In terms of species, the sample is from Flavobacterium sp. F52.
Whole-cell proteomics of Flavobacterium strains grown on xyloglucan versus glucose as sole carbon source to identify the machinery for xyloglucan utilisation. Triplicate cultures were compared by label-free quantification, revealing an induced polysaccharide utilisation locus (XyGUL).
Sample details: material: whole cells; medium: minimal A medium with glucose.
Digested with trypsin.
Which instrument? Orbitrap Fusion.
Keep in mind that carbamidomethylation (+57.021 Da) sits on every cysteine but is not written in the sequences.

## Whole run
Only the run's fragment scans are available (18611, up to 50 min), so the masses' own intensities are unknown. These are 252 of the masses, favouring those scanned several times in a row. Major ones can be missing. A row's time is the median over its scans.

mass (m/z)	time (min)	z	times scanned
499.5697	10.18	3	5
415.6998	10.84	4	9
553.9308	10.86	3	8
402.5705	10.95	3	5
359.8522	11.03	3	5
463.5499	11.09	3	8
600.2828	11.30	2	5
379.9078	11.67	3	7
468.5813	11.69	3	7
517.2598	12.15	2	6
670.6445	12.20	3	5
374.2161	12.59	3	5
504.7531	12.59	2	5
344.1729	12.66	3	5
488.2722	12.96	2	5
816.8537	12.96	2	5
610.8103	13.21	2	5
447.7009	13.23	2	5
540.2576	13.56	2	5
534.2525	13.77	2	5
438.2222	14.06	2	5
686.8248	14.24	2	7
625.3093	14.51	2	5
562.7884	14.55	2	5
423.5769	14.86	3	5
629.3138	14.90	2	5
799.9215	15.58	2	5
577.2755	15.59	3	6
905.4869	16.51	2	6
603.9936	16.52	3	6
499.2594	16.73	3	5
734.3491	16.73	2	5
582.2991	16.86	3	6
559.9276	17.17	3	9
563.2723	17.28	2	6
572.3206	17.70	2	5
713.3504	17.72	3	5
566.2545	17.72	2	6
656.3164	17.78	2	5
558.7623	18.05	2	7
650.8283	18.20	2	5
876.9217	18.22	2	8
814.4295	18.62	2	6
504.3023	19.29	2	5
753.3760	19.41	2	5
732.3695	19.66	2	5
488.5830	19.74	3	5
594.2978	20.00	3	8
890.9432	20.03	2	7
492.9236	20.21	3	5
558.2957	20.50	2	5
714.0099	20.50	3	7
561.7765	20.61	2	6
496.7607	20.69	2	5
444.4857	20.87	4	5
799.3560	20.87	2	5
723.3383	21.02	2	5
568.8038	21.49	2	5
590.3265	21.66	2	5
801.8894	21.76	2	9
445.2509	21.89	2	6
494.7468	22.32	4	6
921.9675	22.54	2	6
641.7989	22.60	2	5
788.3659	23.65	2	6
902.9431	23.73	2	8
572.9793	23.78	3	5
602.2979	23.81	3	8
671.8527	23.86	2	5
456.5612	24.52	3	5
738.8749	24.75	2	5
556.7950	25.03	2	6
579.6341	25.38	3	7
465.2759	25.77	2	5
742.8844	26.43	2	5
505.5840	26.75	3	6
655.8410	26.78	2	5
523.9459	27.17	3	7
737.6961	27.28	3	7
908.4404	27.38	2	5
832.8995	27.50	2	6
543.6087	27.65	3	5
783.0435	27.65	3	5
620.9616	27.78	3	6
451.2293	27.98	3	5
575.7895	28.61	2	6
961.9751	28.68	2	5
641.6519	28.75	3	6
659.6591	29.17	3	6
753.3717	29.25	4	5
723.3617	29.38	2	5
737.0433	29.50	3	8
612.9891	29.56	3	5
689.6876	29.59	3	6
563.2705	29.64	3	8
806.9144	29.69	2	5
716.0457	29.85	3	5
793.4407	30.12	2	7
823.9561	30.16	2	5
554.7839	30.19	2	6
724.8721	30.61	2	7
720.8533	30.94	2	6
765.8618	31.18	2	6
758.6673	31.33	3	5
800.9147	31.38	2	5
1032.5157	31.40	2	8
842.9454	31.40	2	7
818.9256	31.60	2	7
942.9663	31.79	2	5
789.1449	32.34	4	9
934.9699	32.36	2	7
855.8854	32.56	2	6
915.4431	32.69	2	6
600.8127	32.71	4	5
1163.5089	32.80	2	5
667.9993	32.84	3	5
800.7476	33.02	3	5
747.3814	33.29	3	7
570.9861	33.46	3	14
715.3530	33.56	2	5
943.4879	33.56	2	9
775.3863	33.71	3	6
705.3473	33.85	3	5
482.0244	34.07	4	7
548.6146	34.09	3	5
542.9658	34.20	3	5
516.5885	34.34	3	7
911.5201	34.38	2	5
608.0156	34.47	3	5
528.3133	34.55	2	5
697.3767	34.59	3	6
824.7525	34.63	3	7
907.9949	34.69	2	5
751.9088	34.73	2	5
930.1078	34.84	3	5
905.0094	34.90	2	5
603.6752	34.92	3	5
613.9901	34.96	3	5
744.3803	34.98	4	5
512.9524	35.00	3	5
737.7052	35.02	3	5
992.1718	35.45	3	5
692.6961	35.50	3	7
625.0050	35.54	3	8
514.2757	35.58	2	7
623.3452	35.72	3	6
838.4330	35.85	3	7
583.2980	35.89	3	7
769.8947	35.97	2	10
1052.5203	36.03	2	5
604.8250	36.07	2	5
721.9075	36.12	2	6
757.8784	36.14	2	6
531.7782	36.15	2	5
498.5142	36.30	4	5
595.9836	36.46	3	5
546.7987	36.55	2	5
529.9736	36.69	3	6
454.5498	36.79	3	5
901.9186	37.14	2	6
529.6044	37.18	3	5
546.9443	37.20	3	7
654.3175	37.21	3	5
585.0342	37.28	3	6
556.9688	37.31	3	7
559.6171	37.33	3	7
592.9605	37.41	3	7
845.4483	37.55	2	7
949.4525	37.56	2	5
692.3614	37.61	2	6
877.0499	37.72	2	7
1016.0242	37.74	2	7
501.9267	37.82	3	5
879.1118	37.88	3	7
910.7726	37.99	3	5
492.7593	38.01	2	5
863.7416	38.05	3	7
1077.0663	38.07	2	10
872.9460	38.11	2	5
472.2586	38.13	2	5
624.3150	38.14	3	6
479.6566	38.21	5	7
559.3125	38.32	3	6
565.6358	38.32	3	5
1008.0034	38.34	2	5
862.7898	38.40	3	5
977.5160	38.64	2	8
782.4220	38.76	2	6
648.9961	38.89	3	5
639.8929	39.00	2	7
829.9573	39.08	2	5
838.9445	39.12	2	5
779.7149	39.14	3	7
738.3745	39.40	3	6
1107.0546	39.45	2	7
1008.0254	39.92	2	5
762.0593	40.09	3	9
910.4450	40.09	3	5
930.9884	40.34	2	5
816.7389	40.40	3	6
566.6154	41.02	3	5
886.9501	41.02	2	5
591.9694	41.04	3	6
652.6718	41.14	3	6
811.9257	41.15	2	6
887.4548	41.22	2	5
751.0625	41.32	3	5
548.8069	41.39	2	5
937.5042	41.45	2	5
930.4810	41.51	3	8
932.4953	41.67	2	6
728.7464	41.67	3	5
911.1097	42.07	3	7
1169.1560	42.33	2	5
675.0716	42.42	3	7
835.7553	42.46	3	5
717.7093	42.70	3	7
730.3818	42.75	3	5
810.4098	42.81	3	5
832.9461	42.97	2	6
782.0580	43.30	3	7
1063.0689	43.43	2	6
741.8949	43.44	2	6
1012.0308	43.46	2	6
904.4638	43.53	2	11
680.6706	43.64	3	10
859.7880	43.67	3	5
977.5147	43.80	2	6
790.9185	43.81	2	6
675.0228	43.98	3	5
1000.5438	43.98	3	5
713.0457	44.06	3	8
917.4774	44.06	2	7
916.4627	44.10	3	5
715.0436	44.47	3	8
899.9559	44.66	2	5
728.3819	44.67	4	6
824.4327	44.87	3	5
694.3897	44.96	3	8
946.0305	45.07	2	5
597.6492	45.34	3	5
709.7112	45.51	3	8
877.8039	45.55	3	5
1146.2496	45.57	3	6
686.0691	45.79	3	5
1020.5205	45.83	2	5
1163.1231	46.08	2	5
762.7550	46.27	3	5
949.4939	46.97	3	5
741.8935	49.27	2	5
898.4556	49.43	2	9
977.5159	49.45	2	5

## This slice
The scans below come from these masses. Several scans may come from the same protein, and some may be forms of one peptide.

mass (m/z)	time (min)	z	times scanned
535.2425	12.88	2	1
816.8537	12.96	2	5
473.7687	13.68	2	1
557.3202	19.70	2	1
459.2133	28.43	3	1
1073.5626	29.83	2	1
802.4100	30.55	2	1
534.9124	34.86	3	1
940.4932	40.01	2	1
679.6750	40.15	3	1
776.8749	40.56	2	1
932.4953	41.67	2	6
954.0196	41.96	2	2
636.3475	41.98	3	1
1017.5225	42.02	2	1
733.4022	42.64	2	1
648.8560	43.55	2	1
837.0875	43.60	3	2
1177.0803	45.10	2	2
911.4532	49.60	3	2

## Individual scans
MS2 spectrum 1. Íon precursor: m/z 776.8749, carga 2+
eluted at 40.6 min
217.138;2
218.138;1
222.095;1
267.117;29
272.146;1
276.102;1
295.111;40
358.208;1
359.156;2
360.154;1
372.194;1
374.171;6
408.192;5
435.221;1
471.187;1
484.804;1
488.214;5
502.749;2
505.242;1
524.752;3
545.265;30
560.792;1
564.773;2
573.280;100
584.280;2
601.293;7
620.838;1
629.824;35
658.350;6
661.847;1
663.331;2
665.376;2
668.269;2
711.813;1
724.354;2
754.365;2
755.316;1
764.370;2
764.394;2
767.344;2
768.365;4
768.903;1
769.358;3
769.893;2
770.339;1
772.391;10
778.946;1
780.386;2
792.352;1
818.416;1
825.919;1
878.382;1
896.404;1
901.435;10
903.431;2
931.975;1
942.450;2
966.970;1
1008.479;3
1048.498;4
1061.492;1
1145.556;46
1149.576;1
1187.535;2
Assigned peaks:
  267.117 a2
  295.111 b2
  358.208 int. IPF
  374.171 y3-NH3
  408.192 b3
  488.214 int. PFEN
  505.242 b4
  524.752 y9++
  545.265 y5
  564.773 y10-NH3++
  573.280 y10++
  601.293 int. PFENL
  629.824 y11++
  658.350 y6
  768.365 precursor-NH3++
  772.391 y7
  878.382 b7-NH3
  901.435 y8
  1008.479 b8
  1048.498 y9
  1145.556 y10
Assignment: MYIPFENLPGESR
ID confidence: confident, 99%
From: ABC transporter ATPase (NU08_0536, A0A444W5E7, Flavobacterium anhuiense)

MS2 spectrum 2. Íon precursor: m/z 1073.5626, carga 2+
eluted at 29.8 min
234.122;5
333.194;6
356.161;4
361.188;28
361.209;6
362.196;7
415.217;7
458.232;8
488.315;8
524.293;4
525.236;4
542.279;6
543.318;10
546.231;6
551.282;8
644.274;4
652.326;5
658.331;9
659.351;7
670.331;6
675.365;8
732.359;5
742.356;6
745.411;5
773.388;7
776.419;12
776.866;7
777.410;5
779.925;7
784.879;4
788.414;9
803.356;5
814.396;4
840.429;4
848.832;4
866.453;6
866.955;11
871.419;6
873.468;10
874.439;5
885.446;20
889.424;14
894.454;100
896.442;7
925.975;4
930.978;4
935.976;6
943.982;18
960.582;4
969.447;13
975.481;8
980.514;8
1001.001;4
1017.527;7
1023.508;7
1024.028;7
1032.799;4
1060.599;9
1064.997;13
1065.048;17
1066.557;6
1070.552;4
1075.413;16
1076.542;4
Assigned peaks:
  415.217 b4
  488.315 y4
  543.318 b5
  658.331 b6
  745.411 y7
  866.453 y17++
  866.955 y17++ isotope
  873.468 y9
  943.982 b19++
  980.514 y19++
  1024.028 y20++
  1065.048 precursor-NH3++
  1070.552 b10-NH3
Assignment: VSIDKDNTTIVSGAGEADIIK
ID confidence: probable, 90%
From: Chaperonin GroEL (groEL, A0A444W1C7, Flavobacterium anhuiense)

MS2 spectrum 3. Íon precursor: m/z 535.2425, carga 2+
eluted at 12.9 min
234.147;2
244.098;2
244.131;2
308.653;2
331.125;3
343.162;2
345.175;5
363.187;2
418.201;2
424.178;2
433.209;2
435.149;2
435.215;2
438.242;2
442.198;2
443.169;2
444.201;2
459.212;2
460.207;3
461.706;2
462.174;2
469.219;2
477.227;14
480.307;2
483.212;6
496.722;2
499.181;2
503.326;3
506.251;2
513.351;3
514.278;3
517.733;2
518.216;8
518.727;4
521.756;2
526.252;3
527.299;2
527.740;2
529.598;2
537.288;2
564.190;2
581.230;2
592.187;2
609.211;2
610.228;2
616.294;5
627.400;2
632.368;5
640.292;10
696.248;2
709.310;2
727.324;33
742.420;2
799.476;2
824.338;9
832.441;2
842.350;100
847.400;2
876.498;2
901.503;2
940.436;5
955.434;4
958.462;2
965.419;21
Assigned peaks:
  234.147 y2
  331.125 int. NES
  343.162 b3
  345.175 y3-H2O
  363.187 y3
  460.207 y4-NH3
  469.219 y8-H2O++
  477.227 y4
  640.292 y5
  709.310 y6-H2O
  727.324 y6
  824.338 y7-H2O
  842.350 y7
  955.434 y8
Assignment: NIDSYNESK
ID confidence: confident, 99%
From: RNA polymerase sigma factor (NU08_2319, A0A444VYT8, Flavobacterium anhuiense)

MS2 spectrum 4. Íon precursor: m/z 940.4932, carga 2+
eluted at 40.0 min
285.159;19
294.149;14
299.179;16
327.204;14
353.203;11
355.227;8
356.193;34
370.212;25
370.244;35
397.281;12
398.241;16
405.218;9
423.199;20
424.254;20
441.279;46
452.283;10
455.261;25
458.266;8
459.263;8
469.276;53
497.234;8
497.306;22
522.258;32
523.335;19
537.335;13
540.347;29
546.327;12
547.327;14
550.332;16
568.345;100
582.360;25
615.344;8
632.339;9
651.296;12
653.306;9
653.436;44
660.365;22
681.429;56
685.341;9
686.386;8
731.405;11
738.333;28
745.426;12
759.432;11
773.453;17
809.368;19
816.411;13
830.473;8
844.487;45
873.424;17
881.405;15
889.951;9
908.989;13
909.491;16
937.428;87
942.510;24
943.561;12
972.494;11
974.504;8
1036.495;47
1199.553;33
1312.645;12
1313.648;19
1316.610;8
Assigned peaks:
  294.149 y2
  327.204 int. GVAV
  370.244 a5
  398.241 b5
  441.279 a6
  469.276 b6
  522.258 y4
  540.347 a7
  550.332 b7-H2O
  568.345 b7
  651.296 y5
  653.436 a8
  681.429 b8
  738.333 y6
  809.368 y7
  816.411 y8-CH4SO
  844.487 b9
  873.424 y9-CH4SO
  937.428 y9
  943.561 b10
  972.494 y10-CH4SO
  1036.495 y10
  1199.553 y11
  1312.645 y12
Assignment: LAGGVAVLYVGAASEVEM(ox)K
ID confidence: confident, 99%
From: Chaperonin GroEL (groEL, A0A444W1C7, Flavobacterium anhuiense)

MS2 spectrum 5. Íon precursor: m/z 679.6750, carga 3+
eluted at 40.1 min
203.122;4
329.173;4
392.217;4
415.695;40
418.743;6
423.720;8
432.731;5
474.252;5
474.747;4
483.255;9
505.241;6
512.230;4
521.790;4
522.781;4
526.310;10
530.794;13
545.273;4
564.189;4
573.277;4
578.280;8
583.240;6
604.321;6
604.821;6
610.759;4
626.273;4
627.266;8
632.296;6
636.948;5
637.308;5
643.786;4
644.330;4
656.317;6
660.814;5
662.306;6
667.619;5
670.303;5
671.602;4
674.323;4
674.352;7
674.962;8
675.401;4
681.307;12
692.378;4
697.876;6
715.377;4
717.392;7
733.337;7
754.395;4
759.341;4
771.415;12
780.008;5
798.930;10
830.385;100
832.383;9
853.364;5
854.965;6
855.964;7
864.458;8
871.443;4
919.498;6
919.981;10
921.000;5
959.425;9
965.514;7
Assigned peaks:
  415.695 y8++
  432.731 b8++
  474.252 b9-H2O++
  474.747 b9-NH3++
  483.255 b9++
  505.241 b5
  512.230 int. PADEV
  530.794 b10-H2O++
  578.280 y11-H2O++
  604.321 b11++
  604.821 b11++ isotope
  644.330 b12-NH3++
  660.814 y12++
  662.306 y6
  717.392 b7
  733.337 y7
  830.385 y8
  864.458 b8
  959.425 y9
  965.514 b9
Assignment: GKFGDIVFTIEPADEVDGK
ID confidence: probable, 90%

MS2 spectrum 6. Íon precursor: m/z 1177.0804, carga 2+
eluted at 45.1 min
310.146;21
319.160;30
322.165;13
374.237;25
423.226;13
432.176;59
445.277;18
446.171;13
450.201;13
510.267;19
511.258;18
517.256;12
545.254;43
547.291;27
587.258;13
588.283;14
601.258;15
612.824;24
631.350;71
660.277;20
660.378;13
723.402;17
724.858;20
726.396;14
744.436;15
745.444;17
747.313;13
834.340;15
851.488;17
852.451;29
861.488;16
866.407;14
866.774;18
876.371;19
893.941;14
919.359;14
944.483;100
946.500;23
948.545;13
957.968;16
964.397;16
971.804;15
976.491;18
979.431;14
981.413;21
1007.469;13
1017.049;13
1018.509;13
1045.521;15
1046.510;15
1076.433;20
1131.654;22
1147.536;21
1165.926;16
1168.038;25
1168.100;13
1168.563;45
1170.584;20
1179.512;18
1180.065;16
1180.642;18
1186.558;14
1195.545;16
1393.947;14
Assigned peaks:
  374.237 y3
  445.277 y4
  517.256 a4
  545.254 b4
  631.350 y5
  660.277 b5
  747.313 b6
  834.340 b7
  944.483 y8
  981.413 b8
  1018.509 y18-NH3++
  1168.563 precursor-NH3++
  1195.545 b10
Assignment: WNMIDSSFITTLPDTWAINK
ID confidence: confident, 98%
From: Arginine decarboxylase (speA, A0AAC9D535, Flavobacterium anhuiense)

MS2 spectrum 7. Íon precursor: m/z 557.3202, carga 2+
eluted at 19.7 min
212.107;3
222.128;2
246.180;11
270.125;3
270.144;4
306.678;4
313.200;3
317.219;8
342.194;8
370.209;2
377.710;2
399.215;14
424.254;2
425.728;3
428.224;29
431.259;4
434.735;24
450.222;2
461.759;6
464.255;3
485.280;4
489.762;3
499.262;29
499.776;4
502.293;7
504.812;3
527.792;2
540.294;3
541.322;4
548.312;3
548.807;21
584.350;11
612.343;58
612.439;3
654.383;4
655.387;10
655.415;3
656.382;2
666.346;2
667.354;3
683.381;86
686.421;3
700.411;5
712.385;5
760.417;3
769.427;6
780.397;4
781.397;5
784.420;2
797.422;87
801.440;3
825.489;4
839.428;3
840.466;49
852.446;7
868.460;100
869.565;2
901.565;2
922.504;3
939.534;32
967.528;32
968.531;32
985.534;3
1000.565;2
Assigned peaks:
  246.180 y2
  306.678 b6++
  313.200 b3
  317.219 y3
  342.194 b7++
  370.209 int. ALAN
  399.215 b8++
  425.728 b9-H2O++
  428.224 b4
  431.259 y4
  434.735 b9++
  499.262 b5
  502.293 y5
  548.312 precursor-H2O++
  548.807 precursor-NH3++
  584.350 a6
  612.343 b6
  655.387 a7
  683.381 b7
  686.421 y7
  769.427 a8
  780.397 b8-NH3
  784.420 y8-NH3
  797.422 b8
  801.440 y8
  840.466 a9
  868.460 b9
  939.534 a10
  967.528 b10
  968.531 b10 isotope
Assignment: RGVDALANAVK
ID confidence: confident, 99%
From: Chaperonin GroEL (groEL, A0A444W1C7, Flavobacterium anhuiense)

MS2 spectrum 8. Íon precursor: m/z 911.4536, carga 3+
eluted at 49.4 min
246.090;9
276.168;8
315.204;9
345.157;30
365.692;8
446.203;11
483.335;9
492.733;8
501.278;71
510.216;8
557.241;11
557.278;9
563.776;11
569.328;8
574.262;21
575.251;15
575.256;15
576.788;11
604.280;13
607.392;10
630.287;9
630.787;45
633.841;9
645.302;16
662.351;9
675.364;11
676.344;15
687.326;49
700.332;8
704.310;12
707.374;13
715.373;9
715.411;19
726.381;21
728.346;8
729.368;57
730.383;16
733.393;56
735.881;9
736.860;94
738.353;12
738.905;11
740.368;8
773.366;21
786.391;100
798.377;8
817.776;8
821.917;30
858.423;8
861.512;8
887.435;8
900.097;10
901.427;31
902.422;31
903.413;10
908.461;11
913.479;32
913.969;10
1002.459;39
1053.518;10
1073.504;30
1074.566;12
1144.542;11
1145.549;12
Assigned peaks: -
Assignment: unidentified

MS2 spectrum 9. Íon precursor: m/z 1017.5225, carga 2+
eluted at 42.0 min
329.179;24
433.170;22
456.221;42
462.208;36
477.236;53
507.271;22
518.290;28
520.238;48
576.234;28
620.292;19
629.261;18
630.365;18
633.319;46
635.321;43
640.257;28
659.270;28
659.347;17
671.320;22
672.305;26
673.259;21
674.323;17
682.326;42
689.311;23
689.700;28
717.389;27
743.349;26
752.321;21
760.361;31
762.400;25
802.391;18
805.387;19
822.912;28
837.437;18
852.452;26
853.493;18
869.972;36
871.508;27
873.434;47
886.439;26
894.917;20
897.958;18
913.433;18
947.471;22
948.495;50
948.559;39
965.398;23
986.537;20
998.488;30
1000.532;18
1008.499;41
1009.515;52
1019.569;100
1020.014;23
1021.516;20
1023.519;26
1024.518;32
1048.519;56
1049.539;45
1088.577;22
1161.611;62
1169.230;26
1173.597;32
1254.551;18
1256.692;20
Assigned peaks:
  329.179 int. LTGG
  520.238 y4
  576.234 b5
  633.319 y5
  671.320 b6-H2O
  689.311 b6
  760.361 b7
  873.434 b8
  947.471 y9
  986.537 b9
  1048.519 y10
  1161.611 y11
  1256.692 y12-H2O
Assignment: AM(ox)LEDIAILTGGTVISEER
ID confidence: probable, 90%
From: Chaperonin GroEL (groEL, A0A444W1C7, Flavobacterium anhuiense)

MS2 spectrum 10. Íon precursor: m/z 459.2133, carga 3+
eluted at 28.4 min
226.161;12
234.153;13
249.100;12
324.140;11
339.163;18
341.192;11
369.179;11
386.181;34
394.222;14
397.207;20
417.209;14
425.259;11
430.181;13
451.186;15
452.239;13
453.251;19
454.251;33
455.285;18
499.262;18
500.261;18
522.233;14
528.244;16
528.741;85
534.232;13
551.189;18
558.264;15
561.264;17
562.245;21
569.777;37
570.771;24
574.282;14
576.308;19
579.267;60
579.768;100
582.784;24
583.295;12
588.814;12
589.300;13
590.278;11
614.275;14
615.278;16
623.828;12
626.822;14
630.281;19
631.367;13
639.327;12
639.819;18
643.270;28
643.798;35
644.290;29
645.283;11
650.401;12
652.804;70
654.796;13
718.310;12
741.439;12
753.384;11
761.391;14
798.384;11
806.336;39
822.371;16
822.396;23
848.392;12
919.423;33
Assigned peaks:
  386.181 int. FTH
  397.207 y3
  499.262 int. FTHL
  528.244 y4
  528.741 y8++
  579.267 y9++
  615.278 b10++
  643.270 y5
  643.798 y10-H2O++
  644.290 y10-NH3++
  652.804 y10++
  806.336 y6
  848.392 b7
  919.423 y7
Assignment: AFTHLYDMYSK
ID confidence: confident, 99%
From: RNA polymerase sigma factor (NU08_2319, A0A444VYT8, Flavobacterium anhuiense)

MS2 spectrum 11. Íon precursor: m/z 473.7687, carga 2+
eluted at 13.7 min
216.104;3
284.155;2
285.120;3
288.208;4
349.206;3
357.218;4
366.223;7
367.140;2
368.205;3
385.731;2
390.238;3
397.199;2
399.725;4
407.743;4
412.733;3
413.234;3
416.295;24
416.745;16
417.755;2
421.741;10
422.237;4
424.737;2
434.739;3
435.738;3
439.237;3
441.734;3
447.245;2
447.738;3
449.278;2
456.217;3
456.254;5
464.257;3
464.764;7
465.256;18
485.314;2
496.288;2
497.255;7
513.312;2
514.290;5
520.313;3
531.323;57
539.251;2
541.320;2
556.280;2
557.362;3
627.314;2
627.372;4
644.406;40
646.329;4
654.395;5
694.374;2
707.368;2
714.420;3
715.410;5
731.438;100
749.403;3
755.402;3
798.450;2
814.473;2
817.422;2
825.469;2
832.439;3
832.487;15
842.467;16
Assigned peaks:
  285.120 b3-H2O
  357.218 y6-H2O++
  366.223 y6++
  407.743 y7-H2O++
  416.295 y3
  416.745 y7++
  464.764 precursor-H2O++
  465.256 precursor-NH3++
  513.312 y4-H2O
  514.290 y4-NH3
  531.323 y4
  644.406 y5
  714.420 y6-NH3
  731.438 y6
  814.473 y7-H2O
  832.487 y7
Assignment: NTSIDKLR
ID confidence: confident, 99%
From: RNA polymerase sigma factor (NU08_2319, A0A444VYT8, Flavobacterium anhuiense)

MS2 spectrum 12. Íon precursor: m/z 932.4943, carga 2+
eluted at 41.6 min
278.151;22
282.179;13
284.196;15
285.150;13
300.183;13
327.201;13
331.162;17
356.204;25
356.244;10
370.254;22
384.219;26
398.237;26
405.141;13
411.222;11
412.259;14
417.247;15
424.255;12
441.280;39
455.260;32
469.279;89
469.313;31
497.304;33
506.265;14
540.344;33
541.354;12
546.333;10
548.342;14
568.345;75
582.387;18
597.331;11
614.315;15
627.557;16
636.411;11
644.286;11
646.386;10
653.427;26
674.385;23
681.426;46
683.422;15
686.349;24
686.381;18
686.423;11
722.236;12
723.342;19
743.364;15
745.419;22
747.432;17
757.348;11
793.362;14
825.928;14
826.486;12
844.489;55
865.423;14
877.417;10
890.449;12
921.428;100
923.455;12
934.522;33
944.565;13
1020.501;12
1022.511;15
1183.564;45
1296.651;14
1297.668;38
Relative to scan 4, the neutral mass is about 16.00 Da lighter. The peaks in common include scan 4's b5, b6, b7, b8 and b9. Moved by the same mass: that scan's y2 to 278.151, y4 to 506.265, y7 to 793.362, y9 to 921.428, y10 to 1020.501.
Assigned peaks:
  278.151 y2
  284.196 int. AVL
  327.201 int. GVAV
  398.237 b5
  441.280 a6
  469.279 b6
  506.265 y4
  568.345 b7
  681.426 b8
  793.362 y7
  826.486 b9-H2O
  844.489 b9
  921.428 y9
  1020.501 y10
  1183.564 y11
  1296.651 y12
Assignment: LAGGVAVLYVGAASEVEMK
ID confidence: confident, 99%
From: Chaperonin GroEL (groEL, A0A444W1C7, Flavobacterium anhuiense)

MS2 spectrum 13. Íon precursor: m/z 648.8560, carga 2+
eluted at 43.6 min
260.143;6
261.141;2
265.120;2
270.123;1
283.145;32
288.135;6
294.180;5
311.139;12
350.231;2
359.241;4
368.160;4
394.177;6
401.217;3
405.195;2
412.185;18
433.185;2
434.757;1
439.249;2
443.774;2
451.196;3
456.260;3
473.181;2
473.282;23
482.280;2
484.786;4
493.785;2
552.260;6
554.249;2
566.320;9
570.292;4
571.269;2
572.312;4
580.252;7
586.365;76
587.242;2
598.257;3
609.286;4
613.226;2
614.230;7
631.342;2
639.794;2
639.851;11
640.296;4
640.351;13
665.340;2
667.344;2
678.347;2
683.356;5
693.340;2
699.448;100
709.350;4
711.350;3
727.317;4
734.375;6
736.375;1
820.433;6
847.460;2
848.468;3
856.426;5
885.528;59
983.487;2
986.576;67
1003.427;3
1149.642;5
Assigned peaks:
  265.120 int. YT
  270.123 int. TW-H2O
  283.145 a2
  288.135 int. TW
  311.139 b2
  350.231 y6++
  359.241 y3
  394.177 b3-H2O
  401.217 int. TWI
  412.185 b3
  433.185 int. YTW-H2O
  434.757 y7-NH3++
  451.196 int. YTW
  456.260 y4-NH3
  473.282 y4
  484.786 y8-H2O++
  493.785 y8++
  566.320 y9-H2O++
  580.252 b4-H2O
  586.365 y5
  598.257 b4
  639.851 precursor-H2O++
  640.351 precursor-NH3++
  683.356 a5
  693.340 b5-H2O
  699.448 y6
  711.350 b5
  885.528 y7
  986.576 y8
  1149.642 y9
Assignment: FYTWILNIAR
ID confidence: confident, 99%
From: RNA polymerase sigma factor (NU08_2319, A0A444VYT8, Flavobacterium anhuiense)

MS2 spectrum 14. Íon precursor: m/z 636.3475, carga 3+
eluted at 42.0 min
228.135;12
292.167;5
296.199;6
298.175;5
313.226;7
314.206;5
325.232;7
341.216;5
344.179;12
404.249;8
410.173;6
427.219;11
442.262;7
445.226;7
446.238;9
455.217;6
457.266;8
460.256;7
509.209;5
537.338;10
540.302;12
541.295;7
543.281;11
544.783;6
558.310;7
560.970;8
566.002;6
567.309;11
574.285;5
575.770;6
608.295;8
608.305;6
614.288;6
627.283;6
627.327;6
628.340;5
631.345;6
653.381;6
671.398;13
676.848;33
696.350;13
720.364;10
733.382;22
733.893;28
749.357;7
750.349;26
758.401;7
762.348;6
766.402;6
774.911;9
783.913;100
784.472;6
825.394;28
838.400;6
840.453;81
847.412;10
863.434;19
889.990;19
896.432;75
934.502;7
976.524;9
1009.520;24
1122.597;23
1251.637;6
Assigned peaks:
  228.135 b3
  314.206 int. VIT
  341.216 b4
  344.179 int. LTE
  404.249 y3
  442.262 b5
  445.226 int. TLTE
  457.266 int. LTEL
  537.338 b6-H2O
  567.309 y4
  676.848 y11++
  696.350 y5
  733.382 y12++
  774.911 y13-H2O++
  783.913 y13++
  825.394 y6
  840.453 y14++
  889.990 y15++
  896.432 y7
  1009.520 y8
  1122.597 y9
  1251.637 y10
Assignment: GAVITLTELLAEEYKEK
ID confidence: confident, 99%
From: 2,3-dihydro-2,3-dihydroxybenzoate dehydrogenase (entA, A0AAC9D211, Flavobacterium anhuiense)

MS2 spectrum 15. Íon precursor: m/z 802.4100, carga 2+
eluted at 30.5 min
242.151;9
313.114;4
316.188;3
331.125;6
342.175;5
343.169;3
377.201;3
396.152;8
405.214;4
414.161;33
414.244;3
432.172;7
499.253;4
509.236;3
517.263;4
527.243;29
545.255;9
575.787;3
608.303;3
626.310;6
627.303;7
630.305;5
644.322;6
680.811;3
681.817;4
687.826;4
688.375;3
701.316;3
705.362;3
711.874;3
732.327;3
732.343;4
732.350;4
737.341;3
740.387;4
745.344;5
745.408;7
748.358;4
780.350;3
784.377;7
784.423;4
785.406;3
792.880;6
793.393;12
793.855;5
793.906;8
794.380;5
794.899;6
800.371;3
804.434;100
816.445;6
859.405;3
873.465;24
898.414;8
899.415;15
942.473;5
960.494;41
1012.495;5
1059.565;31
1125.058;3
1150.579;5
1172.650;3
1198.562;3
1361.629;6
Assigned peaks:
  313.114 b3-H2O
  316.188 int. TTI
  331.125 b3
  414.161 b4-H2O
  432.172 b4
  517.263 a5
  527.243 b5-H2O
  545.255 b5
  626.310 b6-H2O
  627.303 b6-NH3
  644.322 b6
  745.408 y7
  816.445 y8
  859.405 b9
  873.465 y9
  899.415 b10-NH3
  960.494 y10
  1059.565 y11
  1172.650 y12
Assignment: DNTTIVSGAGEADIIK
ID confidence: confident, 99%
From: Chaperonin GroEL (groEL, A0A444W1C7, Flavobacterium anhuiense)

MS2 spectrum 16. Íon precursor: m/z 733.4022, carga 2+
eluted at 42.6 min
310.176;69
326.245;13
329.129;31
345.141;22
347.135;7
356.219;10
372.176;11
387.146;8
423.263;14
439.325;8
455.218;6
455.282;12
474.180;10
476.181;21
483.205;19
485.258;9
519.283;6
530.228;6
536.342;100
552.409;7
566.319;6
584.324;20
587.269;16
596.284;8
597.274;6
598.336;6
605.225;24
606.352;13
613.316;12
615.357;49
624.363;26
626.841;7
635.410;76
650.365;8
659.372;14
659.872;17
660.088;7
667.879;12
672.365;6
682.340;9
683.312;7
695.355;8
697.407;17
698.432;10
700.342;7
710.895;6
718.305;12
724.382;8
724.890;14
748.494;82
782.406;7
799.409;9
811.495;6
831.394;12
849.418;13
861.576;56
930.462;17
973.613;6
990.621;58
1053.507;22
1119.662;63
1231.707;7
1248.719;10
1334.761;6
Assigned peaks:
  310.176 y2
  326.245 int. LLV
  329.129 b3-H2O
  345.141 int. SQE
  347.135 b3
  356.219 int. ELL
  372.176 int. EEL
  387.146 int. QEE
  423.263 y3
  439.325 int. LLVL
  455.282 int. ELLV
  474.180 int. SQEE
  476.181 b4
  485.258 int. EELL
  536.342 y4
  605.225 b5
  615.357 y10-H2O++
  624.363 y10++
  635.410 y5
  659.372 y11-NH3++
  659.872 y11-NH3++ isotope
  667.879 y11++
  718.305 b6
  724.890 precursor-NH3++
  748.494 y6
  831.394 b7
  861.576 y7
  930.462 b8
  990.621 y8
  1119.662 y9
  1334.761 y11
Assignment: MSQEELLVLIYK
ID confidence: confident, 99%
From: RNA polymerase sigma factor (NU08_2319, A0A444VYT8, Flavobacterium anhuiense)

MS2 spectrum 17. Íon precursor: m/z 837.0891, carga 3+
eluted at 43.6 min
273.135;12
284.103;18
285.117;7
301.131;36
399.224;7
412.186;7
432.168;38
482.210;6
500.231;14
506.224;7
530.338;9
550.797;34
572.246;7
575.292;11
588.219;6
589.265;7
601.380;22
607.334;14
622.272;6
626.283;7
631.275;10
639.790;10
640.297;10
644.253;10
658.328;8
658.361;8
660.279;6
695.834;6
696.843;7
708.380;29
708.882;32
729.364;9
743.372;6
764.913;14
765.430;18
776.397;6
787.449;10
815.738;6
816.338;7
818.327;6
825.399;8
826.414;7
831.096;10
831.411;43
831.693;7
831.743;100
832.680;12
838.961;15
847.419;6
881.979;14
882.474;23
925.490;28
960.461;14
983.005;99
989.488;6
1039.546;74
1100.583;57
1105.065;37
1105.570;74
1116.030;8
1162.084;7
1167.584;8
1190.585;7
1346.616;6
Against scan 6, this peptide measures about 156.10 Da heavier. Recurring here: scan 6's b5. Shifted by that mass: that scan's y3 to 530.338 (y4 here), y4 to 601.380 (y5 here), y5 to 787.449 (y6 here), y8 to 1100.583 (y9 here).
Assigned peaks:
  273.135 a2
  284.103 b2-NH3
  301.131 b2
  432.168 b3
  530.338 y4
  550.797 y9++
  601.380 y5
  607.334 y10++
  660.279 b5
  708.380 y12++
  708.882 y12++ isotope
  787.449 y6
  816.338 b7-H2O
  831.411 precursor-NH3+++
  831.743 precursor-NH3+++ isotope
  881.979 y15++
  882.474 y15++ isotope
  925.490 y16++
  983.005 y17++
  1039.546 y18++
  1100.583 y9
  1105.065 y19++
  1105.570 y19++ isotope
  1162.084 y20++
Assignment: WNMIDSSFITTLPDTWAINKR
ID confidence: confident, 99%
From: Arginine decarboxylase (speA, A0AAC9D535, Flavobacterium anhuiense)

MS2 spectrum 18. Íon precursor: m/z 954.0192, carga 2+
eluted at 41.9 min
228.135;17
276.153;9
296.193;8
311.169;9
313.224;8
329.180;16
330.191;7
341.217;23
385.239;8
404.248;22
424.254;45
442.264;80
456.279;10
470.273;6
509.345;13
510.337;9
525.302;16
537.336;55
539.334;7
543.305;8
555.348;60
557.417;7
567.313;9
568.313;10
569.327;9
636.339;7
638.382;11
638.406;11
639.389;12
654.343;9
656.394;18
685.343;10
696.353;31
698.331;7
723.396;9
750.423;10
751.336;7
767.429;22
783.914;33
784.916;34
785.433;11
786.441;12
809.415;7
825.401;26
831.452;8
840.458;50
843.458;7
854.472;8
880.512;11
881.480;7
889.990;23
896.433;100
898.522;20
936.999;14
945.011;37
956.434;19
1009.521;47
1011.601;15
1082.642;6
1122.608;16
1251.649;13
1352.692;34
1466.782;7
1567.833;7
Same neutral mass as scan 14, in a different charge state and at about the same time. Shared peaks include scan 14's y6, y7, y8, y9, y10, y13++, y14++ and y15++.
Assigned peaks:
  228.135 b3
  276.153 y2
  313.224 a4
  341.217 b4
  404.248 y3
  424.254 b5-H2O
  442.264 b5
  537.336 b6-H2O
  555.348 b6
  567.313 y4
  638.382 b7-H2O
  656.394 b7
  696.353 y5
  767.429 b8-H2O
  783.914 y13++
  785.433 b8
  825.401 y6
  831.452 y14-H2O++
  840.458 y14++
  880.512 b9-H2O
  881.480 y15-NH3++
  889.990 y15++
  896.433 y7
  898.522 b9
  945.011 precursor-H2O++
  1009.521 y8
  1011.601 b10
  1082.642 b11
  1122.608 y9
  1251.649 y10
  1352.692 y11
Assignment: GAVITLTELLAEEYKEK
ID confidence: confident, 99%
From: 2,3-dihydro-2,3-dihydroxybenzoate dehydrogenase (entA, A0AAC9D211, Flavobacterium anhuiense)

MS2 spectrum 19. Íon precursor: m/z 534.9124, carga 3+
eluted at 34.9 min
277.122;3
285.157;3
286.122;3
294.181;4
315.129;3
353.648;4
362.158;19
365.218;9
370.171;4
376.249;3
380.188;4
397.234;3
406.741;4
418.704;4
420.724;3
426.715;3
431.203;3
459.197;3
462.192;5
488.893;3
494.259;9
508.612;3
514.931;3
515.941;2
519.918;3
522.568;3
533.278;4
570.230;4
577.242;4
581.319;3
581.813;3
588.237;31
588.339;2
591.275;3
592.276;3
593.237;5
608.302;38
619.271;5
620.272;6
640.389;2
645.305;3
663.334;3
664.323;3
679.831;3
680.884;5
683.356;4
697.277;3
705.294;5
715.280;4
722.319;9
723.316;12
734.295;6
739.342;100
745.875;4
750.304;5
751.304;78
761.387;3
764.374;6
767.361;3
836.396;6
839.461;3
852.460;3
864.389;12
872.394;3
Assigned peaks:
  294.181 y2
  315.129 int. NEA
  365.218 y3
  370.171 y6++
  426.715 y7++
  431.203 a4
  459.197 b4
  494.259 y4
  570.230 b5-H2O
  577.242 int. HFEY
  588.237 b5
  591.275 y5-NH3
  608.302 y5
  722.319 y6-NH3
  739.342 y6
  751.304 b6
  836.396 a7
  864.389 b7
Assignment: SSHFEYIMNEAFK
ID confidence: confident, 99%
From: Arginine decarboxylase (speA, A0AAC9D535, Flavobacterium anhuiense)

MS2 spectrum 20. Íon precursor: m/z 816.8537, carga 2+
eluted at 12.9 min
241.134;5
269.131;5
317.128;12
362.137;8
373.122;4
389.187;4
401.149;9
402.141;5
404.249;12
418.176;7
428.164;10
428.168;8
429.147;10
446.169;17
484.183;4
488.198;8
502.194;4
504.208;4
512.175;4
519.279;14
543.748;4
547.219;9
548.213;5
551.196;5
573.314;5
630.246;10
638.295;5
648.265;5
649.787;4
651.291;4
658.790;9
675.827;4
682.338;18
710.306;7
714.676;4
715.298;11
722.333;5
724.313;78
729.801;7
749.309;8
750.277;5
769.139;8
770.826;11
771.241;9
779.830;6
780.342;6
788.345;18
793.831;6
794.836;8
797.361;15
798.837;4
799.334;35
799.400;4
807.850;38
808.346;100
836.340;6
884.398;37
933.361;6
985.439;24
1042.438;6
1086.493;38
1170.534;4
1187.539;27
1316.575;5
Assigned peaks:
  317.128 b3
  362.137 int. MET
  404.249 y3
  418.176 a4
  428.164 b4-H2O
  429.147 b4-NH3
  446.169 b4
  519.279 y4
  543.748 y9++
  547.219 b5
  630.246 b6-H2O
  648.265 b6
  649.787 y11-H2O++
  658.790 y11++
  682.338 y5
  724.313 y12++
  749.309 b7
  779.830 y13-NH3++
  780.342 y6-NH3
  788.345 y13++
  797.361 y6
  807.850 precursor-H2O++
  808.346 precursor-NH3++
  836.340 b8
  884.398 y7
  933.361 b9-H2O
  985.439 y8
  1086.493 y9
  1187.539 y10
  1316.575 y11
Assignment: GQMETTTSDYDKEK
ID confidence: confident, 99%
From: Chaperonin GroEL (groEL, A0A444W1C7, Flavobacterium anhuiense)

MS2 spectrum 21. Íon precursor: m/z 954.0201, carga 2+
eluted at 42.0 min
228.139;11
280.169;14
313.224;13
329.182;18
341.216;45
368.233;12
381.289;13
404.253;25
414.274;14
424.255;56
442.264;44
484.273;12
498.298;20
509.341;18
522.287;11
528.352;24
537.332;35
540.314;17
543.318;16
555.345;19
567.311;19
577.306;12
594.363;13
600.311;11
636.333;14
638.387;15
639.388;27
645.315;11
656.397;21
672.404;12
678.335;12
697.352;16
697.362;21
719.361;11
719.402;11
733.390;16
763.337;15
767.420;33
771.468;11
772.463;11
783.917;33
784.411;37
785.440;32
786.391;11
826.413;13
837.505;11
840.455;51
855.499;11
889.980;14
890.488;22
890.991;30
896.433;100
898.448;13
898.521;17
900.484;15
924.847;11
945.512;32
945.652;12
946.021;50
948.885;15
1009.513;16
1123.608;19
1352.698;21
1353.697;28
The same precursor as scan 18 and at about the same time. The peaks in common include that scan's y3, y4, y7, y8, y11, y13++, y14++ and y15++.
Assigned peaks:
  313.224 a4
  341.216 b4
  404.253 y3
  424.255 b5-H2O
  442.264 b5
  537.332 b6-H2O
  555.345 b6
  567.311 y4
  638.387 b7-H2O
  656.397 b7
  678.335 y5-H2O
  733.390 y12++
  767.420 b8-H2O
  783.917 y13++
  784.411 y13++ isotope
  785.440 b8
  840.455 y14++
  889.980 y15++
  890.488 y15++ isotope
  890.991 y15++ 2nd isotope
  896.433 y7
  898.521 b9
  945.512 precursor-NH3++
  946.021 precursor-NH3++ isotope
  1009.513 y8
  1352.698 y11
  1353.697 y11 isotope
Assignment: GAVITLTELLAEEYKEK
ID confidence: confident, 99%
From: 2,3-dihydro-2,3-dihydroxybenzoate dehydrogenase (entA, A0AAC9D211, Flavobacterium anhuiense)

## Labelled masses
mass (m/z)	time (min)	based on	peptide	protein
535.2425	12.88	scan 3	NIDSYNESK	RNA polymerase sigma factor (A0A444VYT8)
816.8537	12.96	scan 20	GQMETTTSDYDKEK	groEL
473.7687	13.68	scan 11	NTSIDKLR	RNA polymerase sigma factor (A0A444VYT8)
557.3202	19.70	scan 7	RGVDALANAVK	groEL
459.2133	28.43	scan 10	AFTHLYDMYSK	RNA polymerase sigma factor (A0A444VYT8)
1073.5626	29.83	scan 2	VSIDKDNTTIVSGAGEADIIK	groEL
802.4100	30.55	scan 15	DNTTIVSGAGEADIIK	groEL
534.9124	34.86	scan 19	SSHFEYIMNEAFK	speA
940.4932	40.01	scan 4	LAGGVAVLYVGAASEVEM(ox)K	groEL
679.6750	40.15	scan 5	GKFGDIVFTIEPADEVDGK	-
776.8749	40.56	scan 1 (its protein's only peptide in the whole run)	MYIPFENLPGESR	ABC transporter ATPase (A0A444W5E7) (rests on one peptide)
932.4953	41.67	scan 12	LAGGVAVLYVGAASEVEMK	groEL
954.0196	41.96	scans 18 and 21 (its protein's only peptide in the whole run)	GAVITLTELLAEEYKEK	entA (rests on one peptide)
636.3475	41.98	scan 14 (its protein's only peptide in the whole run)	GAVITLTELLAEEYKEK	entA (rests on one peptide)
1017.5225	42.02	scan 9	AM(ox)LEDIAILTGGTVISEER	groEL
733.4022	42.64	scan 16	MSQEELLVLIYK	RNA polymerase sigma factor (A0A444VYT8)
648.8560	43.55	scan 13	FYTWILNIAR	RNA polymerase sigma factor (A0A444VYT8)
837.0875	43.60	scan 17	WNMIDSSFITTLPDTWAINKR	speA
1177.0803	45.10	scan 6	WNMIDSSFITTLPDTWAINK	speA
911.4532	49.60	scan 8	no label	-

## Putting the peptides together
- Scans 2, 4, 7, 9, 12, 15 and 20: 6 peptides of Chaperonin GroEL (groEL, A0A444W1C7, Flavobacterium anhuiense). These scans cover residues 17-27, 287-305, 323-343, 351-364 and 372-390 of its 543 residues.
- Scans 3, 10, 11, 13 and 16: 5 peptides of RNA polymerase sigma factor (NU08_2319, A0A444VYT8, Flavobacterium anhuiense). These scans cover residues 1-12, 17-27, 57-65 and 68-85 of its 176 residues.
- Scans 6, 17 and 19: 3 peptides of Arginine decarboxylase (speA, A0AAC9D535, Flavobacterium anhuiense). These scans cover residues 85-97 and 333-353 of its 467 residues.